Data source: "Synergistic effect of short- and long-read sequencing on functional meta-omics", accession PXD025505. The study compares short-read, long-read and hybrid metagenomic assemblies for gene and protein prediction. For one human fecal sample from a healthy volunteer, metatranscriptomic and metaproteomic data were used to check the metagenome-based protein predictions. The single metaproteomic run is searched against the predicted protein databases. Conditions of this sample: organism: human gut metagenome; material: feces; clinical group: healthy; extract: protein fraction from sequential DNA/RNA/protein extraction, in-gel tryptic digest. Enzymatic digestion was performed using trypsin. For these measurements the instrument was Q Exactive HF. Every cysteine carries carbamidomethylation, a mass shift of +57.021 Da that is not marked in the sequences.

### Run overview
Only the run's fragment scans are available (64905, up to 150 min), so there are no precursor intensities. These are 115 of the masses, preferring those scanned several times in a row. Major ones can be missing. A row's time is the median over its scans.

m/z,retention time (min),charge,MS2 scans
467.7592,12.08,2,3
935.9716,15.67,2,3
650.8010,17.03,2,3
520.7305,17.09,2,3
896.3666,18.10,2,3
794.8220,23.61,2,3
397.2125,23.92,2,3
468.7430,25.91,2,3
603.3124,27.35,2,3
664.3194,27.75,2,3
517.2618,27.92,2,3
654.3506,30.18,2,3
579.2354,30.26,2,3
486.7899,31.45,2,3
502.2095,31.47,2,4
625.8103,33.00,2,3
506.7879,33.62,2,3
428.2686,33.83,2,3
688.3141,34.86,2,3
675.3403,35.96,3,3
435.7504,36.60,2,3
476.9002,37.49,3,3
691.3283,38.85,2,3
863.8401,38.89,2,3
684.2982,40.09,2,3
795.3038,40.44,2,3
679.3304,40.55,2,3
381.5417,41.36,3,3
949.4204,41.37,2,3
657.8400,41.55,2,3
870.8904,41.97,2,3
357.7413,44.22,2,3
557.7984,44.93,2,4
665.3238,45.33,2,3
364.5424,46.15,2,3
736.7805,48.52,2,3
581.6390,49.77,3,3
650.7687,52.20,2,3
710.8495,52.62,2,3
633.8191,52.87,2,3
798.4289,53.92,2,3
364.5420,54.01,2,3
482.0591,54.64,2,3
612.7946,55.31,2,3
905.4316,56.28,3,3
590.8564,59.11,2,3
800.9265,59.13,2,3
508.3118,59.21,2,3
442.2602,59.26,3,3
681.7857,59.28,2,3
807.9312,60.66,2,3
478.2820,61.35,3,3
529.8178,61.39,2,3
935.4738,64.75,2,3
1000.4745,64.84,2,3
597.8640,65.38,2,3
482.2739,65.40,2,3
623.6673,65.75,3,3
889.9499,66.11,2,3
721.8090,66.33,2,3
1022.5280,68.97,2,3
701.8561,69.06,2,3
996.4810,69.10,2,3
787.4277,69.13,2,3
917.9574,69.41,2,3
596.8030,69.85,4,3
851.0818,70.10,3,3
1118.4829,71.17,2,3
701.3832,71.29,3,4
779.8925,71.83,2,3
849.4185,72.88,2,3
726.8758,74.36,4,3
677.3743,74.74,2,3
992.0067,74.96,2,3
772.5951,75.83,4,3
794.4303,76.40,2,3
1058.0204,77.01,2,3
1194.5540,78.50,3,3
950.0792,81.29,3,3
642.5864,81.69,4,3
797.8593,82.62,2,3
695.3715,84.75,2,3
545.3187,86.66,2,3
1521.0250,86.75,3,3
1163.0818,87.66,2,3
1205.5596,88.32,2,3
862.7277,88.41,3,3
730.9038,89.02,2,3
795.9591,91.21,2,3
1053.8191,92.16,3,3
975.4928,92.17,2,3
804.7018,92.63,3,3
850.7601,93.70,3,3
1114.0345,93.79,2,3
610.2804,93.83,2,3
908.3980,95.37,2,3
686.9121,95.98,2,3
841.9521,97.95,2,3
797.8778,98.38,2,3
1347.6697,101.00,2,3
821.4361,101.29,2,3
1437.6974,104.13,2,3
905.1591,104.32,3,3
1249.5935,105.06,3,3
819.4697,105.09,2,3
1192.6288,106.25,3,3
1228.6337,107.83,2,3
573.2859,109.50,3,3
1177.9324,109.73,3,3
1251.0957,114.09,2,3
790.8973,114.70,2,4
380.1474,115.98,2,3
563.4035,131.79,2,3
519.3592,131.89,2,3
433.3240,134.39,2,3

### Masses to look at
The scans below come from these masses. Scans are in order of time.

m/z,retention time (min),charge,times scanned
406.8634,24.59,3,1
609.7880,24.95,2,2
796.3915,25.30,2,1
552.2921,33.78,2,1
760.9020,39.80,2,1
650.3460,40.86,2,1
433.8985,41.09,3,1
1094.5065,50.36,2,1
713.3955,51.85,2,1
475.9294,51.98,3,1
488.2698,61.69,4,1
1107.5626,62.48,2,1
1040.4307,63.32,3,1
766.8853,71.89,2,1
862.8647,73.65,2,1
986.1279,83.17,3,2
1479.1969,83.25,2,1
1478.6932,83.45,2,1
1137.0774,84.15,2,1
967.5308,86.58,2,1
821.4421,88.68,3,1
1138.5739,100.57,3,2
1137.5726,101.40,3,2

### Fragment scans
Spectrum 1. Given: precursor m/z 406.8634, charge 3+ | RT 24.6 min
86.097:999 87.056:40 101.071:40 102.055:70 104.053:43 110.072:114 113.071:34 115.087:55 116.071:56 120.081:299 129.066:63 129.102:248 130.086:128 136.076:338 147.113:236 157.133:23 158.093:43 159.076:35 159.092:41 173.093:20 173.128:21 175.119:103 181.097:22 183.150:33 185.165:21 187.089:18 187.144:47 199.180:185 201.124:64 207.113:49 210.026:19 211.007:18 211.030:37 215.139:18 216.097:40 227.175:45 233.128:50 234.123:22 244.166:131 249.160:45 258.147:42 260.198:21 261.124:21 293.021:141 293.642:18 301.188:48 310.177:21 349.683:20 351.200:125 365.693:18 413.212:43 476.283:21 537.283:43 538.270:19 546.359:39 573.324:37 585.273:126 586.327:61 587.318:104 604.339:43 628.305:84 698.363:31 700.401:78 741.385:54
What each peak is: 147.113: y(1) | 413.212: y(3) | 207.113: y(3)++ | 628.305: y(5) | 741.385: y(6) | 216.097: b(2) | 129.102: y(1)-H2O | 130.086: y(1)-NH3 | 258.147: y(2)-H2O | 173.128: int. LS-CO | 201.124: int. LS | 86.097: immonium L/I | 87.056: immonium N | 101.071: immonium Q | 102.055: immonium E | 110.072: immonium H | 120.081: immonium F
Proposed sequence: TNFDLSQHEK
Probability correct: 0.99

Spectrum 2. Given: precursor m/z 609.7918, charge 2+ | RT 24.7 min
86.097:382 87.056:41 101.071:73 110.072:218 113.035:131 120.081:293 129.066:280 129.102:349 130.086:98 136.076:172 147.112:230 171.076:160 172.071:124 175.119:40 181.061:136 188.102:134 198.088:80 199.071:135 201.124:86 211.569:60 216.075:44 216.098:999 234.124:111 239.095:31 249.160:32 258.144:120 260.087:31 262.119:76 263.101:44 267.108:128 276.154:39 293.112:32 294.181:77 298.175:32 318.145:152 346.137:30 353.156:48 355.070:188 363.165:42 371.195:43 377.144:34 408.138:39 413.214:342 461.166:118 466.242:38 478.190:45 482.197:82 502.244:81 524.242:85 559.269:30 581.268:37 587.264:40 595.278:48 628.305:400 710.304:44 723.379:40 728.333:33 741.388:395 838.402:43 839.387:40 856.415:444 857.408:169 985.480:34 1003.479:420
The same neutral mass as scan 1, at another charge and at about the same time. Recurring here: scan 1's b(2), y(1), y(3), y(5) and y(6).
What each peak is: 147.112: y(1) | 276.154: y(2) | 413.214: y(3) | 628.305: y(5) | 741.388: y(6) | 371.195: y(6)++ | 856.415: y(7) | 1003.479: y(8) | 502.244: y(8)++ | 559.269: y(9)++ | 216.098: b(2) | 363.165: b(3) | 478.190: b(4) | 129.102: y(1)-H2O | 130.086: y(1)-NH3 | 258.144: y(2)-H2O | 524.242: y(4)-NH3 | 723.379: y(6)-H2O | 838.402: y(7)-H2O | 839.387: y(7)-NH3 | 985.480: y(8)-H2O | 198.088: b(2)-H2O | 199.071: b(2)-NH3 | 346.137: b(3)-NH3 | 461.166: b(4)-NH3 | 188.102: a(2) | 201.124: int. LS | 234.124: int. NF-CO | 262.119: int. NF | 263.101: int. FD | 267.108: int. HE | 353.156: int. SQH | 377.144: int. NFD | 466.242: int. LSQH | 482.197: int. SQHE | 86.097: immonium L/I | 87.056: immonium N | 101.071: immonium Q | 110.072: immonium H | 120.081: immonium F
Proposed sequence: TNFDLSQHEK
Probability correct: 0.99

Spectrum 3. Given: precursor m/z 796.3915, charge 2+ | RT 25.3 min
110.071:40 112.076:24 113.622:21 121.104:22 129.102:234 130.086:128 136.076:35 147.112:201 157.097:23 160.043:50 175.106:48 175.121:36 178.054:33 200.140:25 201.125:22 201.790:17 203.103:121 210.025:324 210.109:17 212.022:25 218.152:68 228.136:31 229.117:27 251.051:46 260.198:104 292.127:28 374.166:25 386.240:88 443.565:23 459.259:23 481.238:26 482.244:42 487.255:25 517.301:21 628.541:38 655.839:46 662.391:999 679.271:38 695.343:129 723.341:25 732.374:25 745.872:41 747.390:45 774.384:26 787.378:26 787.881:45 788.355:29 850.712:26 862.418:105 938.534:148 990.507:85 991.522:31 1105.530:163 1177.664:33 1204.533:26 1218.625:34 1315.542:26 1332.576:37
What each peak is: 147.112: y(1) | 260.198: y(2) | 517.301: y(4) | 747.390: y(6) | 862.418: y(7) | 990.507: y(8) | 1105.530: y(9) | 1218.625: y(10) | 695.343: y(12)++ | 745.872: y(13)++ | 203.103: b(2) | 374.166: b(4) | 487.255: b(5) | 1204.533: b(11) | 1332.576: b(12) | 723.341: b(13)++ | 129.102: y(1)-H2O | 130.086: y(1)-NH3 | 1315.542: b(12)-NH3 | 175.106: a(2) | 459.259: a(5) | 787.378: parent-H2O++ | 787.881: parent-NH3++
Proposed sequence: TTGNLDKDTEEQLK
Probability correct: 0.99

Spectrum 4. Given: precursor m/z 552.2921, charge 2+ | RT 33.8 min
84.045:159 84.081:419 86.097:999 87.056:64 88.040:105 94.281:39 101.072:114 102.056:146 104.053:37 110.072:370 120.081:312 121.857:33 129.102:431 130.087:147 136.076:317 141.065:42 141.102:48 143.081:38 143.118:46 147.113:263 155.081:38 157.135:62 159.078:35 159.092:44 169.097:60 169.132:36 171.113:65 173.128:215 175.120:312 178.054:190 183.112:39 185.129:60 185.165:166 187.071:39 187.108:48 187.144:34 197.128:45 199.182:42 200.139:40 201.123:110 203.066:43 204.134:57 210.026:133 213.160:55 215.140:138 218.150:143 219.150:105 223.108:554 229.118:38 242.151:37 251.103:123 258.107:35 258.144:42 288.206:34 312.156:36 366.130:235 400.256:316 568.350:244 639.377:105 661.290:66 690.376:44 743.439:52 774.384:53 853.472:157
What each peak is: 147.113: y(1) | 204.134: y(2) | 400.256: y(4) | 568.350: y(6) | 639.377: y(7) | 853.472: y(9) | 251.103: b(2) | 366.130: b(3) | 129.102: y(1)-H2O | 130.087: y(1)-NH3 | 187.108: y(2)-NH3 | 223.108: a(2) | 84.081: immonium K-NH3 | 88.040: immonium D | 136.076: immonium Y
Proposed sequence: SYDVAPAPVGK
Probability correct: 0.99

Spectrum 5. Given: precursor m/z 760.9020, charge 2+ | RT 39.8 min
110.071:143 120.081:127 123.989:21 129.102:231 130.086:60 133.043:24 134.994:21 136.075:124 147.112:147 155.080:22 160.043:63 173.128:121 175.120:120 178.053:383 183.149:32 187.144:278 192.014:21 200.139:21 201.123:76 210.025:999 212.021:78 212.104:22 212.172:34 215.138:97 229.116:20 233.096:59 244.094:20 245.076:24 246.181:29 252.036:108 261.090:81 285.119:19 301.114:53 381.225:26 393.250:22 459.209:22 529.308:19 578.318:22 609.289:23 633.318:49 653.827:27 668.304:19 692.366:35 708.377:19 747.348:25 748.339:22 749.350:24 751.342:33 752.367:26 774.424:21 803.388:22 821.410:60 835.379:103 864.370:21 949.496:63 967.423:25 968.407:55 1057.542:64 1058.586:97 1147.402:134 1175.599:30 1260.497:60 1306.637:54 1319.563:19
What each peak is: 147.112: y(1) | 246.181: y(2) | 393.250: y(3) | 578.318: y(5) | 692.366: y(6) | 821.410: y(7) | 949.496: y(8) | 1306.637: y(11) | 653.827: y(11)++ | 215.138: b(2) | 459.209: b(4) | 129.102: y(1)-H2O | 130.086: y(1)-NH3 | 803.388: y(7)-H2O | 187.144: a(2) | 301.114: int. ENG | 120.081: immonium F
Proposed sequence: TIEDLKENGQFVK
Probability correct: 0.99

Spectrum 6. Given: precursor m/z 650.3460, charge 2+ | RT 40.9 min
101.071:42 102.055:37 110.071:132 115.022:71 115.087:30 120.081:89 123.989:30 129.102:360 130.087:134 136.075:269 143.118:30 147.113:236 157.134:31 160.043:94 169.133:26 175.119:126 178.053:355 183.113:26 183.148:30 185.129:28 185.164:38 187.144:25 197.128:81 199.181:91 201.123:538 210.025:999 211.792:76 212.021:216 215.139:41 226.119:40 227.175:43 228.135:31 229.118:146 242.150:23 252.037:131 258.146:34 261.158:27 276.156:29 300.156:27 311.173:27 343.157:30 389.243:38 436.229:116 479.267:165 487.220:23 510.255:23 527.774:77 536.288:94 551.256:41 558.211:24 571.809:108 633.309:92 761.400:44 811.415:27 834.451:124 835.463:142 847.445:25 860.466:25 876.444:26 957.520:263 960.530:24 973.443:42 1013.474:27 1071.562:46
What each peak is: 147.113: y(1) | 276.156: y(2) | 389.243: y(3) | 633.309: y(5) | 761.400: y(6) | 860.466: y(7) | 957.520: y(8) | 479.267: y(8)++ | 1071.562: y(9) | 536.288: y(9)++ | 229.118: b(2) | 343.157: b(3) | 129.102: y(1)-H2O | 130.087: y(1)-NH3 | 258.146: y(2)-H2O | 527.774: y(9)-NH3++ | 201.123: a(2) | 311.173: int. NPV | 102.055: immonium E
Proposed sequence: DINPVKDELEK
Probability correct: 0.99

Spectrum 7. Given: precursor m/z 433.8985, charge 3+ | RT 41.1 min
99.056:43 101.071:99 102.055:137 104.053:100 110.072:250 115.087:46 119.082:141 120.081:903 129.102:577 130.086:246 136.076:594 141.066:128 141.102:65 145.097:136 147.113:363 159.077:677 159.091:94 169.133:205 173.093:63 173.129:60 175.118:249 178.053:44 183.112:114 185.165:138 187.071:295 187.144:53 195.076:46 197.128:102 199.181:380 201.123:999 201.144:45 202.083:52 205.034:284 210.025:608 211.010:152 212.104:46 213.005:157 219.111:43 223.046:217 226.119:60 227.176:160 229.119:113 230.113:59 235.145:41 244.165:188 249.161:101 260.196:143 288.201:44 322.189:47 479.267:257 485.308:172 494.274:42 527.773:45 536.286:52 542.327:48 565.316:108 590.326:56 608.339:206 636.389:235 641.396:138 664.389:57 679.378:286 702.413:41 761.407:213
Same neutral mass as scan 6, in a different charge state and at about the same time. Shared peaks include scan 6's b(2), y(1), y(6), y(8)++ and y(9)++.
What each peak is: 147.113: y(1) | 761.407: y(6) | 479.267: y(8)++ | 536.286: y(9)++ | 229.119: b(2) | 129.102: y(1)-H2O | 130.086: y(1)-NH3 | 527.773: y(9)-NH3++ | 201.123: a(2) | 102.055: immonium E
Proposed sequence: DINPVKDELEK
Probability correct: 0.90

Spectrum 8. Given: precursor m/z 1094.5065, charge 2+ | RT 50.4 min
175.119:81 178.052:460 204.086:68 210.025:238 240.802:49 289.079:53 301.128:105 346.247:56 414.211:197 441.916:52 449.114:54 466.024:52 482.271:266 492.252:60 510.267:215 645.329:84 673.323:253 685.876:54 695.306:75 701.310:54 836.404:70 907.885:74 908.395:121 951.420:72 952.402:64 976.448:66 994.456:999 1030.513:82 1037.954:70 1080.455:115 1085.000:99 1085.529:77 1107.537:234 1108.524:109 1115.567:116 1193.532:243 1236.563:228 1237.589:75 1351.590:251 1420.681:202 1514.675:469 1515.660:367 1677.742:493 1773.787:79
What each peak is: no assignments
Proposed sequence: not identified

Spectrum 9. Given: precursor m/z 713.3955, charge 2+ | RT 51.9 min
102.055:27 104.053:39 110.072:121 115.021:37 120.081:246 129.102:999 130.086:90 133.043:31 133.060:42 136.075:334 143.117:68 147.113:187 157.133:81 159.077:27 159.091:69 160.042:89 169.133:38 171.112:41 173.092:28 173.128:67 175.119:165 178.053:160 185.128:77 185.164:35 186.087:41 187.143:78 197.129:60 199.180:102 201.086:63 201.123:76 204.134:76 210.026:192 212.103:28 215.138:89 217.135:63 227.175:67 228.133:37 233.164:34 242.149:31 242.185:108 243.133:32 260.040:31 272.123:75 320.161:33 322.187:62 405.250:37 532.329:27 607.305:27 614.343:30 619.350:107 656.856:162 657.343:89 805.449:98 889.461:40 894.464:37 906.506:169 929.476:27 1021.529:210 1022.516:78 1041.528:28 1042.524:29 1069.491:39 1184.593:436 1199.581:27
What each peak is: 175.119: y(1) | 322.187: y(2) | 532.329: y(4) | 619.350: y(5) | 805.449: y(7) | 906.506: y(8) | 1021.529: y(9) | 1184.593: y(10) | 656.856: y(11)++ | 242.185: b(2) | 405.250: b(3) | 894.464: b(8) | 889.461: y(8)-NH3 | 120.081: immonium F | 136.075: immonium Y
Proposed sequence: IKYDTSVSPIFR
Probability correct: 0.90

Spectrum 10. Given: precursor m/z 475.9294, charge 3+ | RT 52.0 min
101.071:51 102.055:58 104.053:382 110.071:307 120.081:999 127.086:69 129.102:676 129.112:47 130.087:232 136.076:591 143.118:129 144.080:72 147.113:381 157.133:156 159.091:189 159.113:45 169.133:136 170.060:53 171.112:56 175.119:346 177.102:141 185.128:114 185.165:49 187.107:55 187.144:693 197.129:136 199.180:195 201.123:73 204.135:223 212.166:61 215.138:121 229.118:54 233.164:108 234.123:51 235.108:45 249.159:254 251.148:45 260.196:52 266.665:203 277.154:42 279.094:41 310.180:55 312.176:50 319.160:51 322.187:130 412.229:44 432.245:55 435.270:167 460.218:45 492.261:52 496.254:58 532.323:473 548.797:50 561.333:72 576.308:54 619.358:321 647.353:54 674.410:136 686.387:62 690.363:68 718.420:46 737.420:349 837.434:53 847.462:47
The same neutral mass as scan 9, at another charge and at about the same time. Shared peaks include scan 9's y(1), y(2), y(4) and y(5).
What each peak is: 175.119: y(1) | 322.187: y(2) | 435.270: y(3) | 532.323: y(4) | 266.665: y(4)++ | 619.358: y(5) | 310.180: y(5)++ | 718.420: y(6) | 496.254: b(9)++ | 120.081: immonium F | 129.112: immonium R | 136.076: immonium Y
Proposed sequence: IKYDTSVSPIFR
Probability correct: 0.99

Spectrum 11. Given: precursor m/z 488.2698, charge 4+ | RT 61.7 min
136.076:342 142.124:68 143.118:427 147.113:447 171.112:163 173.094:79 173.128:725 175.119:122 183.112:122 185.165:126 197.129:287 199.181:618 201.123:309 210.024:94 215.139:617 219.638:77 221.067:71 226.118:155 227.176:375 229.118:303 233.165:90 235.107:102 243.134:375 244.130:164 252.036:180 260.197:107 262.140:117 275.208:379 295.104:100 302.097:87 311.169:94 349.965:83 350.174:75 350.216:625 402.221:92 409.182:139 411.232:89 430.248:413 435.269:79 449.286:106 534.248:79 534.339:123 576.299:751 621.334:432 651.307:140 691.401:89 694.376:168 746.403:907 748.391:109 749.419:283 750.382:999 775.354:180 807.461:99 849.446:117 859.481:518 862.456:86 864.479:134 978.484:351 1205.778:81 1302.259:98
What each peak is: 147.113: y(1) | 275.208: y(2) | 576.299: y(5) | 746.403: y(7) | 859.481: y(8) | 430.248: y(8)++ | 350.216: b(3) | 449.286: b(4) | 621.334: b(6) | 311.169: b(6)++ | 750.382: b(7) | 849.446: b(8) | 978.484: b(9) | 185.165: a(2) | 143.118: int. LG-CO | 171.112: int. LG | 199.181: int. IL-CO | 201.123: int. EV-CO | 215.139: int. EI-CO | 227.176: int. IL | 229.118: int. EV | 243.134: int. EI | 244.130: int. DK | 302.097: int. GDE | 409.182: int. HVGD
Proposed sequence: VIHVGDEVEILGLGEDKK
Probability correct: 0.99

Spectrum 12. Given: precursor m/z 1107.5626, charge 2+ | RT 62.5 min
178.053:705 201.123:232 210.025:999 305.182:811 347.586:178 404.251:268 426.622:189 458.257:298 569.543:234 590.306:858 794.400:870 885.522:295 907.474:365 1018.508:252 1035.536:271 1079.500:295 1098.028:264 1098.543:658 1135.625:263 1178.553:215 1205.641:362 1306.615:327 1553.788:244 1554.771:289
What each peak is: 305.182: y(3) | 404.251: y(4) | 590.306: y(6) | 794.400: y(8) | 907.474: y(9) | 1035.536: y(10) | 1205.641: y(12) | 1553.788: y(15) | 458.257: b(4) | 1079.500: b(10) | 1178.553: b(11) | 1306.615: b(12) | 201.123: y(2)-NH3 | 1018.508: y(10)-NH3 | 1098.028: parent-H2O++ | 1098.543: parent-NH3++
Proposed sequence: KTVESDGYQAVQLGFGEVSAK picked at isotope +1
Probability correct: 0.99

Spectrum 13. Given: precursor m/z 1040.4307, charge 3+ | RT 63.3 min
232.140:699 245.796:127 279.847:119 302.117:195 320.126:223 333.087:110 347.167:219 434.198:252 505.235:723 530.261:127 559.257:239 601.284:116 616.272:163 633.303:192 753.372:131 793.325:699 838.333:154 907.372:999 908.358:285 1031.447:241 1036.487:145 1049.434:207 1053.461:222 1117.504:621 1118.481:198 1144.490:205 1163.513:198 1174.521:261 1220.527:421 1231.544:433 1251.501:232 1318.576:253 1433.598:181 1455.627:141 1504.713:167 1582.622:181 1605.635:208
What each peak is: 232.140: y(2) | 347.167: y(3) | 434.198: y(4) | 505.235: y(5) | 793.325: y(7) | 907.372: y(8) | 1117.504: y(10) | 559.257: y(10)++ | 1174.521: y(11) | 1231.544: y(12) | 616.272: y(12)++ | 1318.576: y(13) | 1433.598: y(14) | 1605.635: y(16) | 333.087: int. CN[Deamidated]G
Proposed sequence: TSM[Oxidation]ICAGGDGVISSCN[Deamidated]GDSGGPLNCQASDGR picked at isotope +2
Probability correct: 0.70
Alternative assignments: TSM[Oxidation]ICAGGDGVISSCNGDSGGPLNCQASDGR picked at isotope +3 (0.20)

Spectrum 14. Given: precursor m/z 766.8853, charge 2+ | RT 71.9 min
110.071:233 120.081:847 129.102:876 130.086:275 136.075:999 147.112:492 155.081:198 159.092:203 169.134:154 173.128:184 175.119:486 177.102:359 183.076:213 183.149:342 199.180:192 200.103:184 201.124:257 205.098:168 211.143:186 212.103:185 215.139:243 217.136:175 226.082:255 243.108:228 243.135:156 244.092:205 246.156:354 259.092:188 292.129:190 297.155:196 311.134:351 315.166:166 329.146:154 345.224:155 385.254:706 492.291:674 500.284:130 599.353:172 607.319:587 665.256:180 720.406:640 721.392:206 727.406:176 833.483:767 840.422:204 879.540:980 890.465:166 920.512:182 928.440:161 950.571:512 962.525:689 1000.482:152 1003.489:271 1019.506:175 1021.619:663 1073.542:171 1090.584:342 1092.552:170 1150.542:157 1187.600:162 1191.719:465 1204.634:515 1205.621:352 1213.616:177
What each peak is: 175.119: y(1) | 246.156: y(2) | 345.224: y(3) | 492.291: y(4) | 607.319: y(5) | 720.406: y(6) | 833.483: y(7) | 962.525: y(8) | 1090.584: y(9) | 1204.634: y(10) | 329.146: b(3) | 1073.542: y(9)-NH3 | 1187.600: y(10)-NH3 | 183.076: b(2)-H2O | 311.134: b(3)-H2O | 120.081: immonium F
Proposed sequence: EAQNQELLDFVAR
Probability correct: 0.90

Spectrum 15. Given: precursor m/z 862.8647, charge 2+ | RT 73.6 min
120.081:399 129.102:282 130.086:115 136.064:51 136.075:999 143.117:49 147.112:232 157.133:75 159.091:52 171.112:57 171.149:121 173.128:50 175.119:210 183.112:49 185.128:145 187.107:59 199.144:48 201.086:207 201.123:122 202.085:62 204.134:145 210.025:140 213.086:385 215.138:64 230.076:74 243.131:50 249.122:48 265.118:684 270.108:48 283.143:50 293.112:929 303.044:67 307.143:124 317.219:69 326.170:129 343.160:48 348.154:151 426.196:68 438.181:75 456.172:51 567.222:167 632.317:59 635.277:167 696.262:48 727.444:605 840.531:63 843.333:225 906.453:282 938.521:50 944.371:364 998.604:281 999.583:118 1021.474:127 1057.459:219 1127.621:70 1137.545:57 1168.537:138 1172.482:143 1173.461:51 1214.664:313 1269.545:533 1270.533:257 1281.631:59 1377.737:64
What each peak is: 147.112: y(1) | 307.143: y(2) | 438.181: y(3) | 567.222: y(4) | 696.262: y(5) | 843.333: y(6) | 944.371: y(7) | 1057.459: y(8) | 1172.482: y(9) | 1269.545: y(10) | 635.277: y(10)++ | 293.112: b(2) | 456.172: b(3) | 129.102: y(1)-H2O | 130.086: y(1)-NH3 | 265.118: a(2) | 213.086: int. PD | 215.138: int. IT | 249.122: int. TF | 326.170: int. PDI | 120.081: immonium F | 136.075: immonium Y
Proposed sequence: YEYPDITFEEMCK
Probability correct: 0.99

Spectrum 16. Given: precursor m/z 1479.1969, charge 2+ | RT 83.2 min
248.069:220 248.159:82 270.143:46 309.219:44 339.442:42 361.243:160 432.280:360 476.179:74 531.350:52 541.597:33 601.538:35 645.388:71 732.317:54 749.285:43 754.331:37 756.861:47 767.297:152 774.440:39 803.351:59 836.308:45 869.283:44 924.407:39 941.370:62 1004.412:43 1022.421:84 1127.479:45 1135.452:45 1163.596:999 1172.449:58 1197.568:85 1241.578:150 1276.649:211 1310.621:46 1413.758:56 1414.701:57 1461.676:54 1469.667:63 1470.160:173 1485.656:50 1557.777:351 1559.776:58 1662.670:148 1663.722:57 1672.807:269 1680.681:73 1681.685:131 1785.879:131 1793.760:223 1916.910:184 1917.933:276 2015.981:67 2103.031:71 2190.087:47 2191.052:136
What each peak is: 248.159: y(2) | 361.243: y(3) | 432.280: y(4) | 531.350: y(5) | 645.388: y(6) | 774.440: y(7) | 1163.596: y(10) | 1276.649: y(11) | 1413.758: y(12) | 1557.777: y(14) | 1672.807: y(15) | 1785.879: y(16) | 1916.910: y(17) | 2015.981: y(18) | 2103.031: y(19) | 2190.087: y(20) | 1197.568: y(22)++ | 248.069: b(2) | 476.179: b(4) | 767.297: b(7) | 941.370: b(9) | 1680.681: b(16) | 1793.760: b(17) | 749.285: b(7)-H2O | 836.308: b(8)-H2O | 1022.421: b(10)-H2O | 1662.670: b(16)-H2O | 1469.667: parent-H2O++ | 1470.160: parent-NH3++ | 732.317: int. PYEENV | 1681.685: b(16) isotope
Proposed sequence: SCIDSGFSSVMIDGSHLPYEENVALTK picked at isotope +1
Probability correct: 0.99

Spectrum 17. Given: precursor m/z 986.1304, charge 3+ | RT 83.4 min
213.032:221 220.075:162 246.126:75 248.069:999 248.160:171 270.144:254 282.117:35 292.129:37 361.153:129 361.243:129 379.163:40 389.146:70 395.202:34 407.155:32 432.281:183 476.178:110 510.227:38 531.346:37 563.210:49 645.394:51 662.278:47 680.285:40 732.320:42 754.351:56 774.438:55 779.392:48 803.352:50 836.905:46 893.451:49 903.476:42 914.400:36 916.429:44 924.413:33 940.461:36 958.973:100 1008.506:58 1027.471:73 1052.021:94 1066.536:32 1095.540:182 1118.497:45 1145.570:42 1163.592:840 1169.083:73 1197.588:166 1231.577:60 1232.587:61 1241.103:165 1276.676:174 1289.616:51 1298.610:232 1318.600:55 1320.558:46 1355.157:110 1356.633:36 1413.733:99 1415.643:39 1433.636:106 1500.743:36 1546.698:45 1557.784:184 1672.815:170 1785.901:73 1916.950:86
What each peak is: 248.160: y(2) | 361.243: y(3) | 432.281: y(4) | 531.346: y(5) | 645.394: y(6) | 774.438: y(7) | 903.476: y(8) | 1066.536: y(9) | 1163.592: y(10) | 1276.676: y(11) | 1413.733: y(12) | 1557.784: y(14) | 779.392: y(14)++ | 1672.815: y(15) | 836.905: y(15)++ | 1785.901: y(16) | 893.451: y(16)++ | 1916.950: y(17) | 958.973: y(17)++ | 1008.506: y(18)++ | 1052.021: y(19)++ | 1095.540: y(20)++ | 1169.083: y(21)++ | 1197.588: y(22)++ | 1241.103: y(23)++ | 1298.610: y(24)++ | 1355.157: y(25)++ | 248.069: b(2) | 361.153: b(3) | 476.178: b(4) | 563.210: b(5) | 1145.570: y(10)-H2O | 1232.587: y(23)-NH3++ | 1289.616: y(24)-H2O++ | 220.075: a(2) | 282.117: int. GSH | 292.129: int. SGF | 379.163: int. SGFS | 389.146: int. CID | 395.202: int. GSHL | 407.155: int. DSGF | 732.320: int. PYEENV
Proposed sequence: SCIDSGFSSVMIDGSHLPYEENVALTK
Probability correct: 0.99

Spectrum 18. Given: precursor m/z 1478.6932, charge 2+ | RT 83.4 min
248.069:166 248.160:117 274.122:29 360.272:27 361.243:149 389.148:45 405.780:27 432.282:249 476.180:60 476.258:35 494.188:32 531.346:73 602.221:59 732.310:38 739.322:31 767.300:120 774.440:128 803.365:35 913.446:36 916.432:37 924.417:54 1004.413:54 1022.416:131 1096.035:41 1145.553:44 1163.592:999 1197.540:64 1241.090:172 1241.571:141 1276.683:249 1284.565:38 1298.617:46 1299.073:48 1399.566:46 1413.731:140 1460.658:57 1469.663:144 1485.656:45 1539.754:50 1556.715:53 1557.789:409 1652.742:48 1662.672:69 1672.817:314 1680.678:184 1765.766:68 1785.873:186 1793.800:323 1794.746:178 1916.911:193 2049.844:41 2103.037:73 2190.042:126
The same neutral mass as scan 17, at another charge and at about the same time. Shared peaks include that scan's y(11), y(12), y(14), y(15), y(16), y(17), y(23)++ and y(24)++.
What each peak is: 248.160: y(2) | 361.243: y(3) | 432.282: y(4) | 531.346: y(5) | 774.440: y(7) | 1163.592: y(10) | 1276.683: y(11) | 1413.731: y(12) | 1557.789: y(14) | 1672.817: y(15) | 1785.873: y(16) | 1916.911: y(17) | 2103.037: y(19) | 2190.042: y(20) | 1241.090: y(23)++ | 1298.617: y(24)++ | 248.069: b(2) | 476.180: b(4) | 767.300: b(7) | 1284.565: b(12) | 1399.566: b(13) | 1680.678: b(16) | 1793.800: b(17) | 1539.754: y(14)-H2O | 602.221: b(6)-H2O | 1022.416: b(10)-H2O | 1662.672: b(16)-H2O | 1469.663: parent-H2O++ | 274.122: int. CI | 389.148: int. CID
Proposed sequence: SCIDSGFSSVMIDGSHLPYEENVALTK
Probability correct: 0.99

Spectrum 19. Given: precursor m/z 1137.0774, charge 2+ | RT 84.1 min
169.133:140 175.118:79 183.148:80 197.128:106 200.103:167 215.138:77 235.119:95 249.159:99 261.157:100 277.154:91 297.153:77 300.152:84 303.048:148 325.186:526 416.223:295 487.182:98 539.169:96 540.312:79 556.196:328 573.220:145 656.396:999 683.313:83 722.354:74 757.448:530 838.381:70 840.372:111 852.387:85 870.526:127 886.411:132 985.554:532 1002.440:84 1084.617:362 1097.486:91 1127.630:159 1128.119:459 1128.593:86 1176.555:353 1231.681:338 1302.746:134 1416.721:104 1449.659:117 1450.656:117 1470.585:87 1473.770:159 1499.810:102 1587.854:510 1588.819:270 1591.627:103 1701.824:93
What each peak is: 656.396: y(6) | 757.448: y(7) | 870.526: y(8) | 985.554: y(9) | 1084.617: y(10) | 1231.681: y(11) | 1302.746: y(12) | 1473.770: y(14) | 1587.854: y(15) | 573.220: b(6) | 556.196: b(6)-NH3 | 197.128: int. IT-H2O | 215.138: int. IT | 300.152: int. IEG
Proposed sequence: NSEGNAINGNAFVDITPIEGLK
Probability correct: 0.90

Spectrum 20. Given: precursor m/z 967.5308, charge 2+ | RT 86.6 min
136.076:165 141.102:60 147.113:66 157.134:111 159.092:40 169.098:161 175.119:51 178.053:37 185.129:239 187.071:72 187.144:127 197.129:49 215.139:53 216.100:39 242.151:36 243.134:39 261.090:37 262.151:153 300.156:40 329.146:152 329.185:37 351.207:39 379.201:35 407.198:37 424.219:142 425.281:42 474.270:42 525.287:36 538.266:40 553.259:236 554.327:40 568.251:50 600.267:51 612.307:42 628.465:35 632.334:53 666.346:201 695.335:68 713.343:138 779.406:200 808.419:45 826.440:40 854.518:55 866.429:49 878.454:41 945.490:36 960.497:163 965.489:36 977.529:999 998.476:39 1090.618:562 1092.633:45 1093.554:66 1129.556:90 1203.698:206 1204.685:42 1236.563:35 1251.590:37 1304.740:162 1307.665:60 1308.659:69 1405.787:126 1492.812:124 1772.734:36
What each peak is: 147.113: y(1) | 424.219: y(3) | 553.259: y(4) | 666.346: y(5) | 977.529: y(8) | 1090.618: y(9) | 1203.698: y(10) | 1304.740: y(11) | 1405.787: y(12) | 1492.812: y(13) | 185.129: b(2) | 960.497: y(8)-NH3 | 713.343: b(8)-H2O | 157.134: a(2) | 187.071: int. GE | 187.144: int. TI-CO | 197.129: int. TI-H2O | 215.139: int. TI | 243.134: int. LE | 329.146: int. AAGE | 136.076: immonium Y
Proposed sequence: IAAGESTTILPTLLENYK
Probability correct: 0.99

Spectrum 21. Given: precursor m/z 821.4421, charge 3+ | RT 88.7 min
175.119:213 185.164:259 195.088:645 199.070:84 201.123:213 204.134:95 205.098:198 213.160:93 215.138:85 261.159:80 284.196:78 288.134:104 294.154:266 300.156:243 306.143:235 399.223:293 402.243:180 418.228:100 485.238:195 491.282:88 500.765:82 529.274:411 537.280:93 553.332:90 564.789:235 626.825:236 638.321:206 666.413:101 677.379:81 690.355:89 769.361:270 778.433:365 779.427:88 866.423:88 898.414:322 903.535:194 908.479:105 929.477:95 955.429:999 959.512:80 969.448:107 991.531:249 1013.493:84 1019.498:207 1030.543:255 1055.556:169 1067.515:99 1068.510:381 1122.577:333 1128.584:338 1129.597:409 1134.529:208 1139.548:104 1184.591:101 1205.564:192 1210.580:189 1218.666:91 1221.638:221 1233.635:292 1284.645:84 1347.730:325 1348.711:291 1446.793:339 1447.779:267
What each peak is: 204.134: y(2) | 491.282: y(5) | 677.379: y(7) | 778.433: y(8) | 991.531: y(10) | 1122.577: y(11) | 1221.638: y(12) | 690.355: b(7) | 929.477: b(10) | 500.765: b(11)++ | 529.274: b(12)++ | 1128.584: b(13) | 564.789: b(13)++ | 201.123: a(2) | 1129.597: b(13) isotope
Proposed sequence: EVPHGGLPAAAGAIVMNVTSVSSLGK
Probability correct: 0.90
Another precursor seems to contribute: LGIPTALTNDANAAAIGEMTYGAAR/3 at m/z 821.41, with 175.119: y(1) | 284.196: b(3) | 537.280: y(5) | 553.332: b(6) | 638.321: y(6) | 666.413: b(7) | 769.361: y(7) | 955.429: y(9) | 1068.510: y(10) | 1139.548: y(11) | 1210.580: y(12)

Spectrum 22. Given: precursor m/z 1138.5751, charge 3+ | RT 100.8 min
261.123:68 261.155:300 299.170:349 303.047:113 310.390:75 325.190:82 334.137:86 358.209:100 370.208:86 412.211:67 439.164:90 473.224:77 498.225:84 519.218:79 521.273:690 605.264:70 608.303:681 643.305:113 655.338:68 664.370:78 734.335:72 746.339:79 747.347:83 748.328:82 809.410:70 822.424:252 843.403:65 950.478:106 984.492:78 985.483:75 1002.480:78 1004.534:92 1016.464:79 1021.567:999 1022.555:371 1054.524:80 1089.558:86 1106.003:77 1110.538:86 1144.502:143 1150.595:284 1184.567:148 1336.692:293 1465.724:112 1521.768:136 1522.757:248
What each peak is: 261.155: y(2) | 521.273: y(4) | 608.303: y(5) | 822.424: y(7) | 950.478: y(8) | 1150.595: y(10) | 1336.692: y(12) | 1521.768: y(15) | 299.170: b(3) | 370.208: b(4) | 746.339: b(8) | 843.403: b(9) | 1184.567: b(12) | 1054.524: y(21)-H2O++ | 261.123: int. PY | 334.137: int. FGE | 747.347: b(8) isotope
Proposed sequence: NIAAFGGDPNNITLFGESAGGASVSLQTLSPYNK picked at isotope +3
Probability correct: 0.90

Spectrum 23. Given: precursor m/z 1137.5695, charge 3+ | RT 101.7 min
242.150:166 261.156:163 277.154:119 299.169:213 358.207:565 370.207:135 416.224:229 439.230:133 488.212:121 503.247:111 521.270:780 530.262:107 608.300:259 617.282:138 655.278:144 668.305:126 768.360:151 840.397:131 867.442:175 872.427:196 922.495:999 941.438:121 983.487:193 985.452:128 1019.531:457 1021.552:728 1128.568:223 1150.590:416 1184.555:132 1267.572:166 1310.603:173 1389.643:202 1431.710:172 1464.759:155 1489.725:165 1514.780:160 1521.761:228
What each peak is: 261.156: y(2) | 521.270: y(4) | 608.300: y(5) | 1150.590: y(10) | 1464.759: y(14) | 1521.761: y(15) | 299.169: b(3) | 370.207: b(4) | 1184.555: b(12) | 439.230: int. PNNI
Proposed sequence: NIAAFGGDPNNITLFGESAGGASVSLQTLSPYNK
Probability correct: 0.90

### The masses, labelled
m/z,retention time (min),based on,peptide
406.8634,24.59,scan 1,TNFDLSQHEK
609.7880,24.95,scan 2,TNFDLSQHEK
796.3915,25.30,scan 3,TTGNLDKDTEEQLK
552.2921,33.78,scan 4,SYDVAPAPVGK
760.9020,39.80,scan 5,TIEDLKENGQFVK
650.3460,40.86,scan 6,DINPVKDELEK
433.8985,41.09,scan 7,DINPVKDELEK
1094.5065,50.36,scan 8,not assigned
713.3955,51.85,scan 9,IKYDTSVSPIFR
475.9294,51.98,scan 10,IKYDTSVSPIFR
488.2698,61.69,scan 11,VIHVGDEVEILGLGEDKK
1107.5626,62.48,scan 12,KTVESDGYQAVQLGFGEVSAK picked at isotope +1
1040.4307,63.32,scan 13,TSM[Oxidation]ICAGGDGVISSCN[Deamidated]GDSGGPLNCQASDGR picked at isotope +2 (uncertain)
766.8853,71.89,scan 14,EAQNQELLDFVAR
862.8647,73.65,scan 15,YEYPDITFEEMCK
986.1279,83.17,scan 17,SCIDSGFSSVMIDGSHLPYEENVALTK
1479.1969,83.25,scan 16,SCIDSGFSSVMIDGSHLPYEENVALTK picked at isotope +1
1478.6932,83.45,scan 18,SCIDSGFSSVMIDGSHLPYEENVALTK
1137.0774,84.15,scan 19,NSEGNAINGNAFVDITPIEGLK
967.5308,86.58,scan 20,IAAGESTTILPTLLENYK
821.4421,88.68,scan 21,EVPHGGLPAAAGAIVMNVTSVSSLGK
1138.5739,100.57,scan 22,NIAAFGGDPNNITLFGESAGGASVSLQTLSPYNK picked at isotope +3
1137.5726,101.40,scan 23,NIAAFGGDPNNITLFGESAGGASVSLQTLSPYNK